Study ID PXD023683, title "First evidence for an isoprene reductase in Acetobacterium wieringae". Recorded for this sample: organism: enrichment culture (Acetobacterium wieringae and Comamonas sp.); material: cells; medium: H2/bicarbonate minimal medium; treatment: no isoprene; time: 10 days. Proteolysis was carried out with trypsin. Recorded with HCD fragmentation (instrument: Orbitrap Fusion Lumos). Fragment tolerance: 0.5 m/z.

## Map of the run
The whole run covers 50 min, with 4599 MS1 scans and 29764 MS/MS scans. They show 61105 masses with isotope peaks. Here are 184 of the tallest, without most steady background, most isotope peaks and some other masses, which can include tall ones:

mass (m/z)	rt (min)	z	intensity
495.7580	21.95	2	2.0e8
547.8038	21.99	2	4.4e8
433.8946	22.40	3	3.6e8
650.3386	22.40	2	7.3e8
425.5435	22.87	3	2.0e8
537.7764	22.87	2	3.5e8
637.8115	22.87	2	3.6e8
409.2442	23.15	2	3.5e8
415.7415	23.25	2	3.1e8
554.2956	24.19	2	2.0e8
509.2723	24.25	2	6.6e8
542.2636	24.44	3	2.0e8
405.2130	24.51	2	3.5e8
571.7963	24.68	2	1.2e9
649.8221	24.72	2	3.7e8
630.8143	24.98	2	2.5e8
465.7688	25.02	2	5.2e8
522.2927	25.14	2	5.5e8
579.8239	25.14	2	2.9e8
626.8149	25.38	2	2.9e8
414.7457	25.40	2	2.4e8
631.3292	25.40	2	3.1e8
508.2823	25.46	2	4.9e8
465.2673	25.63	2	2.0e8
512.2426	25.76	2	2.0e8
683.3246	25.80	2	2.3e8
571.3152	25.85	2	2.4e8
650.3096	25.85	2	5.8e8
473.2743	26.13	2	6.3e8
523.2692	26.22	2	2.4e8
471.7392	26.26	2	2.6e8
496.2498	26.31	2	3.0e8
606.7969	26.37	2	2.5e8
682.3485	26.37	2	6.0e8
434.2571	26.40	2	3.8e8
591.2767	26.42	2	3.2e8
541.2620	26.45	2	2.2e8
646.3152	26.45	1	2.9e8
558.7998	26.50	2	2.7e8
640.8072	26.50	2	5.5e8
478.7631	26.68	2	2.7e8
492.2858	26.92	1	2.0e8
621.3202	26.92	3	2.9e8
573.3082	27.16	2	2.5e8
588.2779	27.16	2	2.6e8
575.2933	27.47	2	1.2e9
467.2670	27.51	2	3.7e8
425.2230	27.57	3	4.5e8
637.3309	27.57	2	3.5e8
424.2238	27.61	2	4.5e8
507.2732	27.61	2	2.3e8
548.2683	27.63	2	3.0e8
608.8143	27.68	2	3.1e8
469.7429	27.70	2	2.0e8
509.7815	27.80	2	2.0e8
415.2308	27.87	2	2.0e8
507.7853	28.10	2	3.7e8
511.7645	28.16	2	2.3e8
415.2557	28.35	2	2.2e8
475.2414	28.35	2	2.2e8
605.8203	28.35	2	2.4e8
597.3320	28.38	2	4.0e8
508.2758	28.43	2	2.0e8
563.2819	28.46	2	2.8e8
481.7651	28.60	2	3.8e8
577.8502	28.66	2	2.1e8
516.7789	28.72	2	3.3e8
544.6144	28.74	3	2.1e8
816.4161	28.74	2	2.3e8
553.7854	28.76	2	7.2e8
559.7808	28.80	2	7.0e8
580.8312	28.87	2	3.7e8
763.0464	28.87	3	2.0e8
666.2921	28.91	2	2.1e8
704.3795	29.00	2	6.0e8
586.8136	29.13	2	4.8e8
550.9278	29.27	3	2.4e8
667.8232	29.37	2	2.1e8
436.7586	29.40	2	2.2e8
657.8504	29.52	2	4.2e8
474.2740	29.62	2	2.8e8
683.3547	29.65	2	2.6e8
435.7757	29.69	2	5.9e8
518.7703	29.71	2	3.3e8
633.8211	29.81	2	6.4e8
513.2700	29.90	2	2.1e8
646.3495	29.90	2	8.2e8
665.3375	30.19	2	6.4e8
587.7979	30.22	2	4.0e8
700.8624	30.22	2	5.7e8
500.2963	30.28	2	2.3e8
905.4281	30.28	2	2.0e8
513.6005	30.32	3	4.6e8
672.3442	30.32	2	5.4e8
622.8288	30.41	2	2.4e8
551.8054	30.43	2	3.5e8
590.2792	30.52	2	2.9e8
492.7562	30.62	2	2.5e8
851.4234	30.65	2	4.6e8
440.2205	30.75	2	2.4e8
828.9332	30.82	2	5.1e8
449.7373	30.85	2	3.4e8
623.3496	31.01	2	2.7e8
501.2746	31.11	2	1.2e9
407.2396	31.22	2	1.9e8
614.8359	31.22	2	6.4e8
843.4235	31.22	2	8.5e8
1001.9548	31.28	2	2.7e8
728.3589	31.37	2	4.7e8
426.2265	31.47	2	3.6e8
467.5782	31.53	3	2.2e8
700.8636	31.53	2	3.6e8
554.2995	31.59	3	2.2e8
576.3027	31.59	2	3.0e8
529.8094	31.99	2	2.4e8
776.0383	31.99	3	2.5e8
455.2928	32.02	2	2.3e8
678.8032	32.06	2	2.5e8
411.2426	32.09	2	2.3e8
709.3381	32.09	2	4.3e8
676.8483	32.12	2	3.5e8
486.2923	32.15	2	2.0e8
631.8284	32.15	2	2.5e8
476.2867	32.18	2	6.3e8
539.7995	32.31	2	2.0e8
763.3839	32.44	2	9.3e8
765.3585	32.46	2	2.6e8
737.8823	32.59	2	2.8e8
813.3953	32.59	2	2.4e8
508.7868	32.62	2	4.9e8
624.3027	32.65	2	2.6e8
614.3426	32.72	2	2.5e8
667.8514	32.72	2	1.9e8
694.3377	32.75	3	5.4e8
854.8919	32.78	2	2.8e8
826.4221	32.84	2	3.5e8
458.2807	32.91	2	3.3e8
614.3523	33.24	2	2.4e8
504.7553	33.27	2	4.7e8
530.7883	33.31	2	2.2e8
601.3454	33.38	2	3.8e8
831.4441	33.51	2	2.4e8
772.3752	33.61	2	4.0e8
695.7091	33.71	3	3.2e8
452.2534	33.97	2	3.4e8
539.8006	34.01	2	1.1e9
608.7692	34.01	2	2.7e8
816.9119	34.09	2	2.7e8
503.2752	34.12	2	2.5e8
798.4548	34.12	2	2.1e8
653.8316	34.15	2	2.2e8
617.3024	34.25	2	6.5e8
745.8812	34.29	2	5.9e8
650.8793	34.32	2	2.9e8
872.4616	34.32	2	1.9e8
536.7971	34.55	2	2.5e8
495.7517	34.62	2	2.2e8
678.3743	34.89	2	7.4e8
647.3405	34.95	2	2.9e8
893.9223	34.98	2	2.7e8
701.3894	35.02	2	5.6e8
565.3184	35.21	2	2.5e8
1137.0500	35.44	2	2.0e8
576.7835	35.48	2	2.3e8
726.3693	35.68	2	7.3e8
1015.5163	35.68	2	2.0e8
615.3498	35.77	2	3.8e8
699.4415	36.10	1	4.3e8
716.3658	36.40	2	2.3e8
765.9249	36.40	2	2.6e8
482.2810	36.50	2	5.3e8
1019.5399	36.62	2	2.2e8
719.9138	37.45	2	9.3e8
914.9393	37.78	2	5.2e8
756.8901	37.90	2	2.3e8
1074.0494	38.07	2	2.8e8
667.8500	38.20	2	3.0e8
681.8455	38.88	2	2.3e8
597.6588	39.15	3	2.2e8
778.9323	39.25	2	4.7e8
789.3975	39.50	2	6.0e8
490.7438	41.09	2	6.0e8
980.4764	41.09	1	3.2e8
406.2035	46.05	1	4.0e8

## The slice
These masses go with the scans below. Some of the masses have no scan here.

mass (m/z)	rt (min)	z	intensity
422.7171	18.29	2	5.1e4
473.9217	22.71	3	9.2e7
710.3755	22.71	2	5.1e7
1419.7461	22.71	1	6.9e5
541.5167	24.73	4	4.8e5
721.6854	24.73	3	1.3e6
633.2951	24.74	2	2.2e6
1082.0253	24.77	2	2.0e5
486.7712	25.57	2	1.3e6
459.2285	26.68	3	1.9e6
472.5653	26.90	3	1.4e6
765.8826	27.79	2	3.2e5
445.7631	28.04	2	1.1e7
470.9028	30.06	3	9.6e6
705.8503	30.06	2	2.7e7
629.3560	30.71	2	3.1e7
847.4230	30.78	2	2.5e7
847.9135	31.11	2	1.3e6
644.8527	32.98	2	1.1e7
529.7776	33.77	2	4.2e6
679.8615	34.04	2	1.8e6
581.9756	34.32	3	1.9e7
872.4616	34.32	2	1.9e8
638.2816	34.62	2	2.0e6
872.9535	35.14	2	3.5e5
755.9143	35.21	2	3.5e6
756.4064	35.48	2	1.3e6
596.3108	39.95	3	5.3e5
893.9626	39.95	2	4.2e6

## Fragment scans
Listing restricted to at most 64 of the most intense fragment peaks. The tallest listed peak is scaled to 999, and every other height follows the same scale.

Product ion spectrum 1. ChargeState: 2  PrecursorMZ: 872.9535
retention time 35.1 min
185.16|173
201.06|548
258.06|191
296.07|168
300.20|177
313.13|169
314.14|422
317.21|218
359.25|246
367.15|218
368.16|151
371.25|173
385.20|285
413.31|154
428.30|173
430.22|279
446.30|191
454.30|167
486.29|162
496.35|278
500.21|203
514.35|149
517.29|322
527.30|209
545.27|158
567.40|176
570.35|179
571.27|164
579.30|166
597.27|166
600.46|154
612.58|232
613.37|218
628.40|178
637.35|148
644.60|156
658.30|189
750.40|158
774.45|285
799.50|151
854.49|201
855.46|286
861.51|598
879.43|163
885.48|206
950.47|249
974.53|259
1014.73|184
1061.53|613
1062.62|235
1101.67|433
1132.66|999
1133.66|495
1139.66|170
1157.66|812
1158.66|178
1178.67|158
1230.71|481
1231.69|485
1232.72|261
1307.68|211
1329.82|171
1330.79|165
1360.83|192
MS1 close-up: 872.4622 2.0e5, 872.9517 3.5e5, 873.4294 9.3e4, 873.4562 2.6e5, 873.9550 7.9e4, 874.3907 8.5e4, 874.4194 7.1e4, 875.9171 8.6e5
Proposed peptide: EAIAQ(deam)VASISAADAEIGK (0.99)
Fragment ions:
y3	317.21
y4	446.30
y5	517.29
y8	774.45
y9	861.51
y10	974.53
y11	1061.53
y12	1132.66
y13	1231.69
y14	1360.83
b2	201.06
b3	314.14
b4	385.20
b5	514.35
b6	613.37
y3-NH3	300.20
y4-H2O	428.30
b3-H2O	296.07
b4-H2O	367.15
a5	486.29
y11 isotope	1062.62
y12 isotope	1133.66
y13 isotope	1232.72

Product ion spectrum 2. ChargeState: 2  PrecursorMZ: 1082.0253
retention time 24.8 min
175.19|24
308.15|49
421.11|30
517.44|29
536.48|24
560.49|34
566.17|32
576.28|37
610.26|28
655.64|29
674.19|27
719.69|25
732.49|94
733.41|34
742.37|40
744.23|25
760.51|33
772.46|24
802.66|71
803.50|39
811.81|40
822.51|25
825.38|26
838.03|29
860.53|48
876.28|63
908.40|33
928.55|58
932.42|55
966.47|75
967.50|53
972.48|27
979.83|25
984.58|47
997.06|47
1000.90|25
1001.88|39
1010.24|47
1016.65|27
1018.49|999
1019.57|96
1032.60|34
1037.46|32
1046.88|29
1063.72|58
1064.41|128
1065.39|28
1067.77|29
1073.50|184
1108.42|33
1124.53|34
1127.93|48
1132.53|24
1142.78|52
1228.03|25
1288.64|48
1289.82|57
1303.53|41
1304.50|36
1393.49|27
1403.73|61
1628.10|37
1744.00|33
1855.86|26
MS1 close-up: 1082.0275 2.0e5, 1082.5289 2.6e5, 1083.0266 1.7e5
Proposed peptide: AVHLDSHN(deam)GGAAGDKGVSINDK (0.95)
Fragment ions:
y5	576.28
y7	732.49
y8	860.53
y10	1032.60
y14	1288.64
y19	1855.86
y19++	928.55
y20++	997.06
b3	308.15
b4	421.11
b7	760.51
b9	932.42
b14	1303.53
b7-H2O	742.37
b10-NH3	972.48
y7 isotope	733.41
b14 isotope	1304.50

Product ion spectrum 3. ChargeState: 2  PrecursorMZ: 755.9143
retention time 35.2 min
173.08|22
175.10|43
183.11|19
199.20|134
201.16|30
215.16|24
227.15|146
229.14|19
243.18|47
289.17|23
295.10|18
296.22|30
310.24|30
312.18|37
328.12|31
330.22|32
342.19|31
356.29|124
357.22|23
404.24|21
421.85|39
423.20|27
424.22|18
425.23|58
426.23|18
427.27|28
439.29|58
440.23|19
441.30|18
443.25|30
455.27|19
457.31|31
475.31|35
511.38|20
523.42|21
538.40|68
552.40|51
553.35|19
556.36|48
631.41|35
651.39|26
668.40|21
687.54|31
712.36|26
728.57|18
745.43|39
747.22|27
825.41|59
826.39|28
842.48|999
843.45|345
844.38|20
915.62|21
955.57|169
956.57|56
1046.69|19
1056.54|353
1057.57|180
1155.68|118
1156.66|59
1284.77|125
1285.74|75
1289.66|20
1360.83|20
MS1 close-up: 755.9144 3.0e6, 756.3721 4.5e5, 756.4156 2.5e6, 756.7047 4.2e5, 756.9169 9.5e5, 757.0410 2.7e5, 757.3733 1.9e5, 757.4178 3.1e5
Proposed peptide: LLEVTLPNGVANDR (0.99)
Fragment ions:
y1	175.10
y3	404.24
y4	475.31
y6	631.41
y7	745.43
y8	842.48
y8++	421.85
y9	955.57
y10	1056.54
y11	1155.68
y12	1284.77
b2	227.15
b3	356.29
y4-H2O	457.31
y8-NH3	825.41
b5-H2O	538.40
b6-H2O	651.39
a2	199.20
a4	427.27
b3 isotope	357.22
y8-NH3 isotope	826.39
y8 isotope	843.45
y9 isotope	956.57
y10 isotope	1057.57
y11 isotope	1156.66
y12 isotope	1285.74

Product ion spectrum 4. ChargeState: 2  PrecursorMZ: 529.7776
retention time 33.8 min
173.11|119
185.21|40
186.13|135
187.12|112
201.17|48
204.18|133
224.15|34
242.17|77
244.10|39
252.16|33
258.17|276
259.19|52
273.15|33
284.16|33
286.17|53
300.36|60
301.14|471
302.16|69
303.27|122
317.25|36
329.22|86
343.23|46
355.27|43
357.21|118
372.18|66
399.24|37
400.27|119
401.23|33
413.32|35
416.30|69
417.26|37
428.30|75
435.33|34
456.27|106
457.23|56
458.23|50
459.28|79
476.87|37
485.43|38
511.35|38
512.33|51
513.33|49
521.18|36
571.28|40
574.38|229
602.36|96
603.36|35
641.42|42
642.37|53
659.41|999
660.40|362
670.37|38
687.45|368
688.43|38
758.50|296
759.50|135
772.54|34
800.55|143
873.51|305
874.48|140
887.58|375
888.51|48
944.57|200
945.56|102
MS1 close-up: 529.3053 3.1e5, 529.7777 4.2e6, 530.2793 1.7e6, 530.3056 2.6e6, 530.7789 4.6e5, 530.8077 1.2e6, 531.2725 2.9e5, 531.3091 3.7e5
Proposed peptide: (carb)-AADVGADLVGK (0.85); something else (0.15)
Fragment ions:
y2	204.18
y3	303.27
y4	416.30
y6	602.36
y7	659.41
y8	758.50
y9	873.51
y10	944.57
b2	186.13
b3	301.14
b4	400.27
y3-NH3	286.17
y4-NH3	399.24
y7-H2O	641.42
y7-NH3	642.37
a3	273.15
a4	372.18
b4 isotope	401.23
y6 isotope	603.36
y7 isotope	660.40
y8 isotope	759.50
y9 isotope	874.48
y10 isotope	945.56

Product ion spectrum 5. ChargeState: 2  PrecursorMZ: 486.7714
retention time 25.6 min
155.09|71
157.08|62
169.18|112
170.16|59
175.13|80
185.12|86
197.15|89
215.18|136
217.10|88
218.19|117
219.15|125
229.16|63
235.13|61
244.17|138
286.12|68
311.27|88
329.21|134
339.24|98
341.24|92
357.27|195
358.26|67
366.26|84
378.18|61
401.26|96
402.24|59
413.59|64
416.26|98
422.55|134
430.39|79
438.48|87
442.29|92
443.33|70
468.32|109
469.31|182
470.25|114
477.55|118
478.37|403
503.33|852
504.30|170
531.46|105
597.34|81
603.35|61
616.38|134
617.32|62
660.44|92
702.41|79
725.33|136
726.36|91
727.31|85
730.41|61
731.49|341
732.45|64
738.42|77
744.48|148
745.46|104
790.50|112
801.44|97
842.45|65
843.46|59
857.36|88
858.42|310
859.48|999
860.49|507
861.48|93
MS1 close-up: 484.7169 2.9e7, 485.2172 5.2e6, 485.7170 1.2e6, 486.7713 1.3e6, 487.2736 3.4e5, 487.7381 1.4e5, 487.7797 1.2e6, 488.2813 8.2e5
Proposed peptide: LSGSASLAGPL (0.99)
Fragment ions:
y2	229.16
y3	286.12
y4	357.27
y10	859.48
b5	416.26
b6	503.33
b7	616.38
b9	744.48
y4-H2O	339.24
y4 isotope	358.26
b6 isotope	504.30
b7 isotope	617.32
y10 isotope	860.49

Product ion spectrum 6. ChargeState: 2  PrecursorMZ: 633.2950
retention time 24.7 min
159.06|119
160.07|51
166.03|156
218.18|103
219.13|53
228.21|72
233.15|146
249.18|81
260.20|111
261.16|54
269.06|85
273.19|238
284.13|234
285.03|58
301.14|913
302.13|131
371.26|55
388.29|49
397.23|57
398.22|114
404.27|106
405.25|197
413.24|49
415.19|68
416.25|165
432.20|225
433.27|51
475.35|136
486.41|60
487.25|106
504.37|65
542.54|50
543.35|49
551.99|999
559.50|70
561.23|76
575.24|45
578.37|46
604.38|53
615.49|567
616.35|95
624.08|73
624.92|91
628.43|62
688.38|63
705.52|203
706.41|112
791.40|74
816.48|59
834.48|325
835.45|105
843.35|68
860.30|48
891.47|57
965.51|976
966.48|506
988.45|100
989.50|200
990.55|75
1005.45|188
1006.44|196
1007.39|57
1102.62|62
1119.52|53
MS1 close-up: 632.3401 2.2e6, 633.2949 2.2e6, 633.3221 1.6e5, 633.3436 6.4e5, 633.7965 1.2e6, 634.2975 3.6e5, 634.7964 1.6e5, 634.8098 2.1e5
Proposed peptide: YHMETESQLK (0.99)
Fragment ions:
y2	260.20
y3	388.29
y4	475.35
y5	604.38
y6	705.52
y7	834.48
y8	965.51
y9++	551.99
b2	301.14
b3	432.20
b4	561.23
b6	791.40
b8	1006.44
b9	1119.52
y3-NH3	371.26
y6-NH3	688.38
y7-H2O	816.48
b2-NH3	284.13
b3-NH3	415.19
b7-H2O	860.30
b8-H2O	988.45
b8-NH3	989.50
a2	273.19
a3	404.27
b3 isotope	433.27
y6 isotope	706.41
y7 isotope	835.45
y8 isotope	966.48
b8-NH3 isotope	990.55
b8 isotope	1007.39

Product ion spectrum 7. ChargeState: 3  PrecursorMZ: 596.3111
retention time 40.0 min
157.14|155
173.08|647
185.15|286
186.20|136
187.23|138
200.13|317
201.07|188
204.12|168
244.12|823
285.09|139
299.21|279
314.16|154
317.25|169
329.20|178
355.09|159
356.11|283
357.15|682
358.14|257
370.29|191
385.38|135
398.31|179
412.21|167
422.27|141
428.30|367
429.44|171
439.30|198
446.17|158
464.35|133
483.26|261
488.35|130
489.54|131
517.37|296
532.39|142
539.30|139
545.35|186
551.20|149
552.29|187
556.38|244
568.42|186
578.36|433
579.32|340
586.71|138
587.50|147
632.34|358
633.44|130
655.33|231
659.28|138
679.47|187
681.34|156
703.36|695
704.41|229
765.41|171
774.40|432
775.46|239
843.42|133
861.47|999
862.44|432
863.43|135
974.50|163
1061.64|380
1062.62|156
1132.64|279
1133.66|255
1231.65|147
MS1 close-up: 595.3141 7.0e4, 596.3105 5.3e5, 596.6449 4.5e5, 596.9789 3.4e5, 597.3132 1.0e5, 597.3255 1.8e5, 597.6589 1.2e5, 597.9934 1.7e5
Against scan 1, this peptide measures about 42.02 Da heavier. The peaks in common include that scan's y4, y5, y8, y9, y10, y11, y12 and y13. Shifted by that mass: that scan's b5 to 556.38, b6 to 655.33.
Proposed peptide: (carb)-EAIAQVASISAADAEIGK (0.90)
Fragment ions:
y2	204.12
y3	317.25
y4	446.17
y5	517.37
y6	632.34
y7	703.36
y8	774.40
y9	861.47
y10	974.50
y11	1061.64
y12	1132.64
y13	1231.65
b1	173.08
b2	244.12
b3	357.15
b4	428.30
b5	556.38
b6	655.33
b12++	578.36
y3-H2O	299.21
y9-H2O	843.42
y9-H2O++	422.27
b5-NH3	539.30
a3	329.20
y6 isotope	633.44
y7 isotope	704.41
y8 isotope	775.46
y9 isotope	862.44
y11 isotope	1062.62

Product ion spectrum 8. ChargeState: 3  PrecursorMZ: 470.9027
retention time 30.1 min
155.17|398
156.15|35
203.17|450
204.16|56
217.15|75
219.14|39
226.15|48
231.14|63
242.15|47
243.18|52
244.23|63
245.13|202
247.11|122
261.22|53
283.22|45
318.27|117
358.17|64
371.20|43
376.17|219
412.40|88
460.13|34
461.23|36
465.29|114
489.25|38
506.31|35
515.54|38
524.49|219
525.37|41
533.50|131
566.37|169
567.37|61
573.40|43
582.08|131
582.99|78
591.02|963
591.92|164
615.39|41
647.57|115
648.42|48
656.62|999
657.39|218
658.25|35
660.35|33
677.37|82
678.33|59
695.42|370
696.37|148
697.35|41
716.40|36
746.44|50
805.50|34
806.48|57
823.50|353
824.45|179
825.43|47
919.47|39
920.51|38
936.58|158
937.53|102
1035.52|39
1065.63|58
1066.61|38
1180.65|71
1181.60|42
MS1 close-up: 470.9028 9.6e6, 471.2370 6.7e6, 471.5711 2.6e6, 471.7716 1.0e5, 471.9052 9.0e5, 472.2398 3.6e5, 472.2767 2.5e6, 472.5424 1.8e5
Proposed peptide: VMDELKETFGNK (0.99)
Fragment ions:
y2	261.22
y3	318.27
y4	465.29
y5	566.37
y6	695.42
y7	823.50
y7++	412.40
y8	936.58
y9	1065.63
y9++	533.50
y10	1180.65
y10++	591.02
y11++	656.62
b2	231.14
b6	716.40
y2-H2O	243.18
y2-NH3	244.23
y6-H2O	677.37
y7-H2O	805.50
y7-NH3	806.48
y9-H2O++	524.49
y10-H2O++	582.08
y11-H2O++	647.57
a2	203.17
y5 isotope	567.37
y6 isotope	696.37
y7 isotope	824.45
y8 isotope	937.53
y9 isotope	1066.61
y10 isotope	1181.60

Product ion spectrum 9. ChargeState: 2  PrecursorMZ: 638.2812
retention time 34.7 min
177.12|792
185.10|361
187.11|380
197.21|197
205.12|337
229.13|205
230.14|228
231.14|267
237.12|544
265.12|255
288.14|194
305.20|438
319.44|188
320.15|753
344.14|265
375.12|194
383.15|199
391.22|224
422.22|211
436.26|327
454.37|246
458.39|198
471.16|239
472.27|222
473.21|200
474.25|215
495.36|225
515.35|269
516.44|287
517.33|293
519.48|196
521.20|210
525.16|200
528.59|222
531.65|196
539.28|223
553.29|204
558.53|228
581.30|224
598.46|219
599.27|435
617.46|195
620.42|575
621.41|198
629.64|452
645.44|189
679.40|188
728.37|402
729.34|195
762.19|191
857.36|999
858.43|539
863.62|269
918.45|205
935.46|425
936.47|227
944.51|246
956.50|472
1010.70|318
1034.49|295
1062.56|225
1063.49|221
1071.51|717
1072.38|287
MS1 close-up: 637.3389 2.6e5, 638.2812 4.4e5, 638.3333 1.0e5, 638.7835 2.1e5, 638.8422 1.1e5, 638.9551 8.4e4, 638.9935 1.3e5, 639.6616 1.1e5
Proposed peptide: GFDVEEYMSAK (0.98)
Fragment ions:
y3	305.20
y4	436.26
y5	599.27
y6	728.37
y7	857.36
y8	956.50
y9	1071.51
b2	205.12
b3	320.15
y3-NH3	288.14
y5-H2O	581.30
b2-H2O	187.11
a2	177.12
a4	391.22
prec-H2O++	629.64
y6 isotope	729.34
y7 isotope	858.43
y9 isotope	1072.38

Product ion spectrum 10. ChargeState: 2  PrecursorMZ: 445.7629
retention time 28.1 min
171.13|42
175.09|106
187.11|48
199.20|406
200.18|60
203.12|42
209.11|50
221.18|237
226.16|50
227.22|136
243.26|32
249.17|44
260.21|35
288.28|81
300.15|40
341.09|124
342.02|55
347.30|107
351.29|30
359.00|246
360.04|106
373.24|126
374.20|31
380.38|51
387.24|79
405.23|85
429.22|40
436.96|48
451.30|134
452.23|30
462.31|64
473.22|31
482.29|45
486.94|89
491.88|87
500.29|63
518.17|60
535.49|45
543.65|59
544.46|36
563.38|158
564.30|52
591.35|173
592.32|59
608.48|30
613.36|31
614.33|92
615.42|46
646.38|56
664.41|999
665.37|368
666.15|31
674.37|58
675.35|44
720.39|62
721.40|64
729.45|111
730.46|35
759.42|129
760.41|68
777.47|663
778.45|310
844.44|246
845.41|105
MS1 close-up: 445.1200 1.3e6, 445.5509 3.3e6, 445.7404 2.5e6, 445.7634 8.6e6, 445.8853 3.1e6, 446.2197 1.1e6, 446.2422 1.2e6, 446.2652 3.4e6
Proposed peptide: ILTTDSLK (0.98)
Fragment ions:
y2	260.21
y3	347.30
y4	462.31
y5	563.38
y6	664.41
y7	777.47
b2	227.22
y2-NH3	243.26
y6-H2O	646.38
y7-H2O	759.42
b6-H2O	613.36
a2	199.20
y5 isotope	564.30
y6 isotope	665.37
y7 isotope	778.45

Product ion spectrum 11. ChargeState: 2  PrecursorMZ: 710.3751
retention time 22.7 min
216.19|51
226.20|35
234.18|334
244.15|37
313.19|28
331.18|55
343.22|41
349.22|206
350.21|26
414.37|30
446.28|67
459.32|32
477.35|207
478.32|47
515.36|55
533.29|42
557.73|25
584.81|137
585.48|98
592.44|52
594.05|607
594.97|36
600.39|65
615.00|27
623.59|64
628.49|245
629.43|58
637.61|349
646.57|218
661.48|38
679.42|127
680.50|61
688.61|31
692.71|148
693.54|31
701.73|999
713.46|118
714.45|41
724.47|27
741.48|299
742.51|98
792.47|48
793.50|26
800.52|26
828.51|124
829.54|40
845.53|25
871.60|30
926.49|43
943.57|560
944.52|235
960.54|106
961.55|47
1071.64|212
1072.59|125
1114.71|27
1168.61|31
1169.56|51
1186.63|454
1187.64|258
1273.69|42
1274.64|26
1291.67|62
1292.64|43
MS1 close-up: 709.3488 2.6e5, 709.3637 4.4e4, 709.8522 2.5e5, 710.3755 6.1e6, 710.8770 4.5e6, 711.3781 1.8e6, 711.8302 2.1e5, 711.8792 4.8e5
Proposed peptide: RGEATIISDKDSK (0.99)
Fragment ions:
y2	234.18
y3	349.22
y4	477.35
y5	592.44
y6	679.42
y7	792.47
b3	343.22
b4	414.37
b5	515.36
b6	628.49
b7	741.48
b8	828.51
b9	943.57
b10	1071.64
b11	1186.63
b11++	594.05
b12	1273.69
b12++	637.61
y2-H2O	216.19
y4-H2O	459.32
b7-NH3	724.47
b9-NH3	926.49
b11-H2O	1168.61
b11-NH3	1169.56
b11-H2O++	584.81
a6	600.39
a7	713.46
a8	800.52
prec-H2O++	701.73
y3 isotope	350.21
y4 isotope	478.32
b6 isotope	629.43
y6 isotope	680.50
b7 isotope	742.51
y7 isotope	793.50
b8 isotope	829.54
b9 isotope	944.52
b10 isotope	1072.59
b11 isotope	1187.64
b12 isotope	1274.64

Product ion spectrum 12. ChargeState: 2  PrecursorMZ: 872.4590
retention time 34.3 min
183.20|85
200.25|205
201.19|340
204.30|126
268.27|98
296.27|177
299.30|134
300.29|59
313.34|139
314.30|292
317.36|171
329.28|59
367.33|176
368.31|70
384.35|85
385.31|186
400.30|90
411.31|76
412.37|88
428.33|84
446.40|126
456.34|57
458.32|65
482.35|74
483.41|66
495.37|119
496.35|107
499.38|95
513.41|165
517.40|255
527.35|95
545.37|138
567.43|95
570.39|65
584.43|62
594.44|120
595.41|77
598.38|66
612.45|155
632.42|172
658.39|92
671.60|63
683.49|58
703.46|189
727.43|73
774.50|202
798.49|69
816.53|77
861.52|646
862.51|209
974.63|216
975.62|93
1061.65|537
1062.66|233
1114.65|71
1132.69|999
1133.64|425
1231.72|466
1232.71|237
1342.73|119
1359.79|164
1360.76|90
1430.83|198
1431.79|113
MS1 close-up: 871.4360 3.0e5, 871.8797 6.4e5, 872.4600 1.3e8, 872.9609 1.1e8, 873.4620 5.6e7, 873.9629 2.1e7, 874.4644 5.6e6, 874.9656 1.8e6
Compared with scan 1, this peptide measures about 0.99 Da lighter. Shared peaks include scan 1's y4, y5, y8, y9, y10, y11, y12 and y13.
Proposed peptide: EAIAQVASISAADAEIGK (0.99)
Fragment ions:
y2	204.30
y3	317.36
y4	446.40
y5	517.40
y6	632.42
y7	703.46
y8	774.50
y9	861.52
y10	974.63
y11	1061.65
y12	1132.69
y13	1231.72
y14	1359.79
y15	1430.83
b2	201.19
b3	314.30
b4	385.31
b5	513.41
b6	612.45
b7	683.49
y3-H2O	299.30
y4-H2O	428.33
y5-H2O	499.38
y12-H2O	1114.65
y14-NH3	1342.73
y14-H2O++	671.60
b2-H2O	183.20
b3-H2O	296.27
b4-H2O	367.33
b5-H2O	495.37
b6-H2O	594.44
a6	584.43
y9 isotope	862.51
y10 isotope	975.62
y11 isotope	1062.66
y12 isotope	1133.64
y13 isotope	1232.71
y14 isotope	1360.76
y15 isotope	1431.79

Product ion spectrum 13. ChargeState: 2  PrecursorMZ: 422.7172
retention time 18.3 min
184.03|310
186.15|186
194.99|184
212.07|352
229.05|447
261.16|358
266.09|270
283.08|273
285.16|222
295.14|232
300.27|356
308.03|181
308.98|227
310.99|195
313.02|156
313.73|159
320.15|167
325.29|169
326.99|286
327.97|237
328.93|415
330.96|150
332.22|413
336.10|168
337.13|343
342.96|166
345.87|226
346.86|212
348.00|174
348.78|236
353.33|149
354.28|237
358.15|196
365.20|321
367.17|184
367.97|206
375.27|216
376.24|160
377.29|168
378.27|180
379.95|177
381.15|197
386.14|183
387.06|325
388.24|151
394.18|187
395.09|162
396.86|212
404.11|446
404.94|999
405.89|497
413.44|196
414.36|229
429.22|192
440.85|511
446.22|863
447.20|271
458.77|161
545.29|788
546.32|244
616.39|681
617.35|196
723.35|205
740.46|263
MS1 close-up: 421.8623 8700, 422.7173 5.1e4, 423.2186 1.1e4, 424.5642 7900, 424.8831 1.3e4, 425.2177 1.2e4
Proposed peptide: NNAVNANK (0.85); something else (0.15)
Fragment ions:
y2	261.16
y3	332.22
y4	446.22
y5	545.29
y6	616.39
b2	229.05
b3	300.27
y4-NH3	429.22
b2-NH3	212.07
b3-NH3	283.08
b4-H2O	381.15
y4 isotope	447.20
y5 isotope	546.32
y6 isotope	617.35

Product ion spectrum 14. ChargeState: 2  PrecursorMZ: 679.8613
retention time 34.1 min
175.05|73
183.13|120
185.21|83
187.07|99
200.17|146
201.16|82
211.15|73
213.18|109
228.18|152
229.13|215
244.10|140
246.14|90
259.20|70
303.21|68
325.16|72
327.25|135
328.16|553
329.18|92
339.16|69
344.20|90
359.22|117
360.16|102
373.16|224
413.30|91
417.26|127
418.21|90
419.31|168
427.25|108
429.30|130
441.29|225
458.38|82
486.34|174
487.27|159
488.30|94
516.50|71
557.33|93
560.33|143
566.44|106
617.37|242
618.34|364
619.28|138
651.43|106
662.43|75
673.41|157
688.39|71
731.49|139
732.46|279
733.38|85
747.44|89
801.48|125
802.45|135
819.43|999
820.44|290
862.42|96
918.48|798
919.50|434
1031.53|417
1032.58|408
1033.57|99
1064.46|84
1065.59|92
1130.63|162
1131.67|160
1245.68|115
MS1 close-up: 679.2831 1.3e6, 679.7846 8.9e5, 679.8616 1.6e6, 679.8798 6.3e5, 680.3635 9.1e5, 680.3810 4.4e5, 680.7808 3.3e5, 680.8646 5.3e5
Proposed peptide: IDVLVSDEELAR (0.99)
Fragment ions:
y1	175.05
y2	246.14
y3	359.22
y4	488.30
y5	617.37
y6	732.46
y7	819.43
y8	918.48
y9	1031.53
y9++	516.50
y10	1130.63
y11	1245.68
b2	229.13
b3	328.16
b4	441.29
y2-H2O	228.18
b2-H2O	211.15
a4	413.30
y6 isotope	733.38
y7 isotope	820.44
y8 isotope	919.50

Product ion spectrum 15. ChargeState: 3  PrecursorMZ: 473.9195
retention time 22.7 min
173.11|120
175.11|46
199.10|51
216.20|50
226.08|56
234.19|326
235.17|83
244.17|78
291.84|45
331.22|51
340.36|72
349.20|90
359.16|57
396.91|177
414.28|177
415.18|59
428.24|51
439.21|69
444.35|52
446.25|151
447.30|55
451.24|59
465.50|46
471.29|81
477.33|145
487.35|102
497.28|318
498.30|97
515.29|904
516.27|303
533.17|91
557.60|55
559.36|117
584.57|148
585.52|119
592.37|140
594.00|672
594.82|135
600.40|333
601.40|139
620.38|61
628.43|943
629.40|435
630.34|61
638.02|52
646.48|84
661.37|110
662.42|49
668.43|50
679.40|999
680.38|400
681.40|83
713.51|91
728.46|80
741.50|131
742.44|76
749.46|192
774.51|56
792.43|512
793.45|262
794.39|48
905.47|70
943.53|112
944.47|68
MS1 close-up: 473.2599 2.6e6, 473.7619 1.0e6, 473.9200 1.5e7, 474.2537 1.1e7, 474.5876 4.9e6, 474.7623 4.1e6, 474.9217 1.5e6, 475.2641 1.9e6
The same neutral mass as scan 11, in a different charge state and at about the same time. The peaks in common include that scan's b9, b11++, y2, y3, y4, y5, y6 and y7.
Proposed peptide: RGEATIISDKDSK (0.99)
Fragment ions:
y2	234.19
y3	349.20
y3++	175.11
y4	477.33
y5	592.37
y6	679.40
y6++	340.36
y7	792.43
y7++	396.91
y8	905.47
b4	414.28
b5	515.29
b6	628.43
b7	741.50
b9	943.53
b11++	594.00
y2-H2O	216.20
y6-H2O	661.37
y7-H2O	774.51
y8-H2O++	444.35
b5-H2O	497.28
a5	487.35
b4 isotope	415.18
b5 isotope	516.27
b6 isotope	629.40
y6-H2O isotope	662.42
y6 isotope	680.38
b7 isotope	742.44
y7 isotope	793.45
b9 isotope	944.47

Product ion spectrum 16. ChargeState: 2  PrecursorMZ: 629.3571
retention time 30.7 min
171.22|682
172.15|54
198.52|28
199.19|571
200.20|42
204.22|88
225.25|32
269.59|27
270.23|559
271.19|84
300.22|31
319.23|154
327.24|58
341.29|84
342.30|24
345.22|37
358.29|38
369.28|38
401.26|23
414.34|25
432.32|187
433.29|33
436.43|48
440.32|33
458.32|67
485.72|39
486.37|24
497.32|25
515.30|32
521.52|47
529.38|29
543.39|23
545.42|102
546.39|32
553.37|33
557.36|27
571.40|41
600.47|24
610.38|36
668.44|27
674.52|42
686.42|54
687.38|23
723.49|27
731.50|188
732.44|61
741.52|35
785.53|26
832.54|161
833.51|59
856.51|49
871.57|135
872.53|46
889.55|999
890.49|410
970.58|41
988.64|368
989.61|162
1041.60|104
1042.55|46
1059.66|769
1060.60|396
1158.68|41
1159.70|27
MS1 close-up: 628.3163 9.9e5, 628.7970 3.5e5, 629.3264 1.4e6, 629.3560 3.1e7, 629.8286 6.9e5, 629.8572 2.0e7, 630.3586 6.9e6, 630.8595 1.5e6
Proposed peptide: VVAVGTGEIIDGK (0.99)
Fragment ions:
y2	204.22
y3	319.23
y4	432.32
y5	545.42
y6	674.52
y7	731.50
y8	832.54
y9	889.55
y10	988.64
y11	1059.66
y12	1158.68
b2	199.19
b3	270.23
b4	369.28
y4-H2O	414.34
y9-H2O	871.57
y10-H2O	970.58
y11-H2O	1041.60
a2	171.22
a4	341.29
y4 isotope	433.29
y5 isotope	546.39
y7 isotope	732.44
y8 isotope	833.51
y9 isotope	890.49
y10 isotope	989.61
y11 isotope	1060.60
y12 isotope	1159.70

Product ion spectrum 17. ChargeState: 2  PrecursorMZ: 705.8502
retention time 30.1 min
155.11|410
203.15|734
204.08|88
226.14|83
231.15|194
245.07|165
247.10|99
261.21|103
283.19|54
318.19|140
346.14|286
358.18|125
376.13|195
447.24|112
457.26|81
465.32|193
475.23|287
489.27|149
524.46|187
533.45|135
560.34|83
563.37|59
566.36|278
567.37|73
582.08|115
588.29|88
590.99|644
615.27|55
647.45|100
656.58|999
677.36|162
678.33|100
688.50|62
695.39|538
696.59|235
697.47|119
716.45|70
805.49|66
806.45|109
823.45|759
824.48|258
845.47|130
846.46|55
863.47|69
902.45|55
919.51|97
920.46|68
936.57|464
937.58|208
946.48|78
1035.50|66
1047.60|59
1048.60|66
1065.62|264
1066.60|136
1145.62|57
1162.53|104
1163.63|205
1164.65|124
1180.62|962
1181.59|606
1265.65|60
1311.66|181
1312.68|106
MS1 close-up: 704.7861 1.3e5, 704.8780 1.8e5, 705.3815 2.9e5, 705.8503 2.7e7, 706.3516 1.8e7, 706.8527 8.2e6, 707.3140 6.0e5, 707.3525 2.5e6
The same neutral mass as scan 8, in a different charge state and at about the same time. Shared peaks include that scan's y6, y7, y8, y9, y9++, y10, y10++ and y11++.
Proposed peptide: VMDELKETFGNK (0.99)
Fragment ions:
y2	261.21
y4	465.32
y5	566.36
y6	695.39
y7	823.45
y8	936.57
y9	1065.62
y9++	533.45
y10	1180.62
y10++	590.99
y11	1311.66
y11++	656.58
b2	231.15
b3	346.14
b4	475.23
b5	588.29
b6	716.45
b7	845.47
b8	946.48
y6-H2O	677.36
y7-H2O	805.49
y7-NH3	806.45
y8-NH3	919.51
y9-H2O	1047.60
y9-NH3	1048.60
y9-H2O++	524.46
y10-NH3	1163.63
y11-H2O++	647.45
b4-H2O	457.26
a2	203.15
a5	560.34
a6	688.50
y3 or a3	318.19
a4 or y4-H2O	447.24
y5 isotope	567.37
y6 isotope	696.59
y7 isotope	824.48
b7 isotope	846.46
y8-NH3 isotope	920.46
y8 isotope	937.58
y9 isotope	1066.60
y10-NH3 isotope	1164.65
y10 isotope	1181.59
y11 isotope	1312.68

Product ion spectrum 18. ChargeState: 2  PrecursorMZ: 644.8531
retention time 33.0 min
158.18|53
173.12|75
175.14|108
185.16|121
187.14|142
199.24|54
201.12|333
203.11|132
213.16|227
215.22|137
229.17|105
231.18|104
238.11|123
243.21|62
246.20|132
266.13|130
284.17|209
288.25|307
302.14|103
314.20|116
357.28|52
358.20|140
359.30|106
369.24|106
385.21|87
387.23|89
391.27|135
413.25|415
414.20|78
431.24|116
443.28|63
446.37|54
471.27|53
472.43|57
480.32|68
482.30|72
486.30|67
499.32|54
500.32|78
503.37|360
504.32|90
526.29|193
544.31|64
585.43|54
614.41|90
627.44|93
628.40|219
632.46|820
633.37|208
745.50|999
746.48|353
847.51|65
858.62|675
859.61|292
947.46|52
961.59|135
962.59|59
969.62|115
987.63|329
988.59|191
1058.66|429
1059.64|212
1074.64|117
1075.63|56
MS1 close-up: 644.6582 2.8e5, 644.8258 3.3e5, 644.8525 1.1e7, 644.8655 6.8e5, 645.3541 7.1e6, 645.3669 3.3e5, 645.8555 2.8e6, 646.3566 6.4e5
Proposed peptide: ETAELIEGSIVK (0.99)
Fragment ions:
y2	246.20
y3	359.30
y4	446.37
y5	503.37
y6	632.46
y7	745.50
y8	858.62
y9	987.63
y10	1058.66
b2	231.18
b3	302.14
b4	431.24
b5	544.31
y2-NH3	229.17
y5-NH3	486.30
y6-H2O	614.41
y9-H2O	969.62
b2-H2O	213.16
b3-H2O	284.17
b4-H2O	413.25
b5-H2O	526.29
a2	203.11
y5 isotope	504.32
y6 isotope	633.37
y7 isotope	746.48
y8 isotope	859.61
y9 isotope	988.59
y10 isotope	1059.64

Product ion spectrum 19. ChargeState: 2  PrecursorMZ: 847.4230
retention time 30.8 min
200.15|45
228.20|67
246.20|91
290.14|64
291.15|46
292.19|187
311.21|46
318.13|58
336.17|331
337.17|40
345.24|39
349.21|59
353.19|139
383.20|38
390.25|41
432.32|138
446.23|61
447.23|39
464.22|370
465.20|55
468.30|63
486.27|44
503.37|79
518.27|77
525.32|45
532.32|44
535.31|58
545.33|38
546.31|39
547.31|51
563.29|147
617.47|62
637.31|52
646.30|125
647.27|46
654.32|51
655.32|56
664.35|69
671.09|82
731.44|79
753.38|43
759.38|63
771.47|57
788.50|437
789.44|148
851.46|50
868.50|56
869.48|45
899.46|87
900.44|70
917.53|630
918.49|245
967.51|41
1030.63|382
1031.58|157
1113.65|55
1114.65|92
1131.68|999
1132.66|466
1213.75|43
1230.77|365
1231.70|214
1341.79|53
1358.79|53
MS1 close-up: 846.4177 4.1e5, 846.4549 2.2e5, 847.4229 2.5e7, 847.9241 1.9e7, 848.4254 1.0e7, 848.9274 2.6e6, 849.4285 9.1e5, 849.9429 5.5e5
Proposed peptide: DGYQVTIEGNNASVVK (0.99)
Fragment ions:
y2	246.20
y3	345.24
y4	432.32
y5	503.37
y6	617.47
y7	731.44
y8	788.50
y9	917.53
y10	1030.63
y11	1131.68
y12	1230.77
y13	1358.79
b3	336.17
b4	464.22
b5	563.29
b6	664.35
y2-H2O	228.20
y5-NH3	486.27
y8-NH3	771.47
y9-H2O	899.46
y11-H2O	1113.65
y11-NH3	1114.65
y12-NH3	1213.75
y13-NH3	1341.79
y13-H2O++	671.09
b3-H2O	318.13
b4-H2O	446.23
b5-H2O	545.33
b5-NH3	546.31
b6-H2O	646.30
b7-H2O	759.38
a5	535.31
b4 isotope	465.20
y8 isotope	789.44
y9 isotope	918.49
y10 isotope	1031.58
y11 isotope	1132.66
y12 isotope	1231.70

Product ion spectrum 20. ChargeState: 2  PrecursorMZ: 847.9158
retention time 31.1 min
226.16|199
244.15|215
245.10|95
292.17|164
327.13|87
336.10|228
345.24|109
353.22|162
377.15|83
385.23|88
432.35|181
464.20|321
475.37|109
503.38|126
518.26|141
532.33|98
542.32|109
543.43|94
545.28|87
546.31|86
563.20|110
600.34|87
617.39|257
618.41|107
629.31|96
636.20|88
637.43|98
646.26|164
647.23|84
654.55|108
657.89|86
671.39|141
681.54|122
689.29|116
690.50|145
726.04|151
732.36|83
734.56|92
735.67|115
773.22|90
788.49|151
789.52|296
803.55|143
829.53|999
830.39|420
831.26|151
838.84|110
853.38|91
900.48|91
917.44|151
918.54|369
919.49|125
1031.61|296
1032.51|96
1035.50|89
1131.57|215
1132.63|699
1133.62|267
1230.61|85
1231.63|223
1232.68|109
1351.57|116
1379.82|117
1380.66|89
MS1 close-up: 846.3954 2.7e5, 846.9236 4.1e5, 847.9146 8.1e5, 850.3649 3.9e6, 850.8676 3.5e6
Against scan 19, the neutral mass is about 0.99 Da heavier. Recurring here: scan 19's b3, b4, b5, y3, y4, y5 and y6.
Proposed peptide: DGYQVTIEGN(deam)NASVVK (0.70); DGYQVTIEGNN(deam)ASVVK (0.30)
Fragment ions, assuming the first:
y3	345.24
y4	432.35
y5	503.38
y6	617.39
y7	732.36
y8	789.52
y9	918.54
y10	1031.61
y11	1132.63
y12	1231.63
b3	336.10
b4	464.20
b5	563.20
y6-NH3	600.34
y9-H2O	900.48
b5-H2O	545.28
b6-H2O	646.26
prec-H2O++	838.84
y6 isotope	618.41
y9 isotope	919.49
y10 isotope	1032.51
y11 isotope	1133.62
y12 isotope	1232.68

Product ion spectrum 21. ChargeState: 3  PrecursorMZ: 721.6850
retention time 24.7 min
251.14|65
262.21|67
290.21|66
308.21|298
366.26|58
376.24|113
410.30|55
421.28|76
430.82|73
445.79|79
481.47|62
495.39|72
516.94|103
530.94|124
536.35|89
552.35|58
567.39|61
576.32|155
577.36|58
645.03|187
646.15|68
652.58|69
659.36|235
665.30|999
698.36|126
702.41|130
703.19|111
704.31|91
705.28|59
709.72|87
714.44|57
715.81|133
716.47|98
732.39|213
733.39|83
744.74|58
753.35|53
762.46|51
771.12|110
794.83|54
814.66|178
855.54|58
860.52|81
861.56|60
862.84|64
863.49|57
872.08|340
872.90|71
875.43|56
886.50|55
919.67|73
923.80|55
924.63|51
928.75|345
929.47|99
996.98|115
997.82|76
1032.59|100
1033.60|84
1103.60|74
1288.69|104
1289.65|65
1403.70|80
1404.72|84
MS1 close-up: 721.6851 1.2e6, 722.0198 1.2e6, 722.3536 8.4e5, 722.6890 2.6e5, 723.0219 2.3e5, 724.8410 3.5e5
The same neutral mass as scan 2, in a different charge state and at about the same time. The peaks in common include that scan's b4, y5, y7, y8, y10, y14, y19++ and y20++.
Proposed peptide: AVHLDSHN(deam)GGAAGDKGVSINDK (0.98)
Fragment ions:
y2	262.21
y3	376.24
y5	576.32
y7	732.39
y8	860.52
y8++	430.82
y10	1032.59
y10++	516.94
y11	1103.60
y11++	552.35
y14	1288.69
y14++	645.03
y15	1403.70
y15++	702.41
y16++	771.12
y17++	814.66
y18++	872.08
y19++	928.75
y20++	996.98
y20+++	665.30
y21+++	698.36
b3	308.21
b4	421.28
b5	536.35
b8	875.43
b10++	495.39
b11++	530.94
b14++	652.58
b15++	716.47
y7-H2O	714.44
b3-H2O	290.21
prec-H2O+++	715.81
y5 isotope	577.36
y7 isotope	733.39
y14 isotope	1289.65
y15 isotope	1404.72

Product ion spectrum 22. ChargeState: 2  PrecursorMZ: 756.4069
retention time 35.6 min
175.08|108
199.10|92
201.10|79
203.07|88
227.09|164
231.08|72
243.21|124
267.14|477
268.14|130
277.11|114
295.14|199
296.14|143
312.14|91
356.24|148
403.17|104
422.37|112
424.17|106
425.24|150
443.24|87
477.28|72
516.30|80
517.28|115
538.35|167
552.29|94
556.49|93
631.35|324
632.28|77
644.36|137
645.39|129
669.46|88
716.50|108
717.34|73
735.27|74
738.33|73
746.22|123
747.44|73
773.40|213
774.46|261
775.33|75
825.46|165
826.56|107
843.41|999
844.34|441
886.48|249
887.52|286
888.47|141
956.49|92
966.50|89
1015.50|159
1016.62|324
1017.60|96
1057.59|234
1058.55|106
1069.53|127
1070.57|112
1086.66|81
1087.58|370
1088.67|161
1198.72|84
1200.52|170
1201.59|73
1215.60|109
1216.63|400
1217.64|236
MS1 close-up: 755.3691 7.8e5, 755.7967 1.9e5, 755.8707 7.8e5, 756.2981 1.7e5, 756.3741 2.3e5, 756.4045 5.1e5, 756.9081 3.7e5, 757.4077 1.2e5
Relative to scan 3, the neutral mass is about 0.99 Da heavier. Recurring here: scan 3's b2, b3, y1 and y6.
Proposed peptide: LLEVTLPN(deam)GVANDR (0.90)
Fragment ions:
y1	175.08
y6	631.35
y7	746.22
y8	843.41
y8++	422.37
y9	956.49
y10	1057.59
b2	227.09
b3	356.24
b5	556.49
b6	669.46
b5-H2O	538.35
a2	199.10
y6 isotope	632.28
y8 isotope	844.34
y10 isotope	1058.55

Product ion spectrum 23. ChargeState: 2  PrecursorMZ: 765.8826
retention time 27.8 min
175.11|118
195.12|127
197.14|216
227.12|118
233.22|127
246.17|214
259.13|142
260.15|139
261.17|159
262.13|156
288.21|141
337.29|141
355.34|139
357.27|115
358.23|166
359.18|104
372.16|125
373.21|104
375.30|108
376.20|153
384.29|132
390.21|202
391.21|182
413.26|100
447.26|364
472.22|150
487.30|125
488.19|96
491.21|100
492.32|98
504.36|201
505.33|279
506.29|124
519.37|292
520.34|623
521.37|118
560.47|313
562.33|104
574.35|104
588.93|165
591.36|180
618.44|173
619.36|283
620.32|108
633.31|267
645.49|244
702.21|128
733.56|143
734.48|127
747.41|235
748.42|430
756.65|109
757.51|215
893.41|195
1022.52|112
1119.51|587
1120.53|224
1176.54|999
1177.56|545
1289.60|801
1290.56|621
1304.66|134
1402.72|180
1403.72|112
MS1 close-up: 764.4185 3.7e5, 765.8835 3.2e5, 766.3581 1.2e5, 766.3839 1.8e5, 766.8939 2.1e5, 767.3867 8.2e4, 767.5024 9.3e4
Proposed peptide: KILGPEEMADNASR (0.98)
Fragment ions:
y1	175.11
y2	262.13
y4	447.26
y5	562.33
y6	633.31
y8	893.41
y9	1022.52
y10	1119.51
y10++	560.47
y11	1176.54
y11++	588.93
y12	1289.60
y12++	645.49
y13	1402.72
b3	355.34
b3-H2O	337.29
a4	384.29
y10 isotope	1120.53
y11 isotope	1177.56
y12 isotope	1290.56
y13 isotope	1403.72

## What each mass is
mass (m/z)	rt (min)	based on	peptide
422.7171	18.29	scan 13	NNAVNANK
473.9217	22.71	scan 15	RGEATIISDKDSK
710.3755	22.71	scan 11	RGEATIISDKDSK
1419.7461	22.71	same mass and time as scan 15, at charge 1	RGEATIISDKDSK
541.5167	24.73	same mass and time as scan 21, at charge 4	AVHLDSHN(deam)GGAAGDKGVSINDK
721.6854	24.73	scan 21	AVHLDSHN(deam)GGAAGDKGVSINDK
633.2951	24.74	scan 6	YHMETESQLK
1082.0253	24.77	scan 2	AVHLDSHN(deam)GGAAGDKGVSINDK
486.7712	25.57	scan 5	LSGSASLAGPL
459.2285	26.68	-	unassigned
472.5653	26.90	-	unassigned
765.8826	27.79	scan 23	KILGPEEMADNASR
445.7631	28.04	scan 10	ILTTDSLK
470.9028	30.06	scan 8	VMDELKETFGNK
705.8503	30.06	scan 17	VMDELKETFGNK
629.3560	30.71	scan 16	VVAVGTGEIIDGK
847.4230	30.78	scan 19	DGYQVTIEGNNASVVK
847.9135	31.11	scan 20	DGYQVTIEGN(deam)NASVVK (site uncertain)
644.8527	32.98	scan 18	ETAELIEGSIVK
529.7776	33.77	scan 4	(carb)-AADVGADLVGK
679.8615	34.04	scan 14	IDVLVSDEELAR
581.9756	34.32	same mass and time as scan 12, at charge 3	EAIAQVASISAADAEIGK
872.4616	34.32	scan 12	EAIAQVASISAADAEIGK
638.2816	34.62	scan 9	GFDVEEYMSAK
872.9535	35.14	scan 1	EAIAQ(deam)VASISAADAEIGK
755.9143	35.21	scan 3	LLEVTLPNGVANDR
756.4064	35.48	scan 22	LLEVTLPN(deam)GVANDR
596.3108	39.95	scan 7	(carb)-EAIAQVASISAADAEIGK
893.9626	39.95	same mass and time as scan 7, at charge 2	(carb)-EAIAQVASISAADAEIGK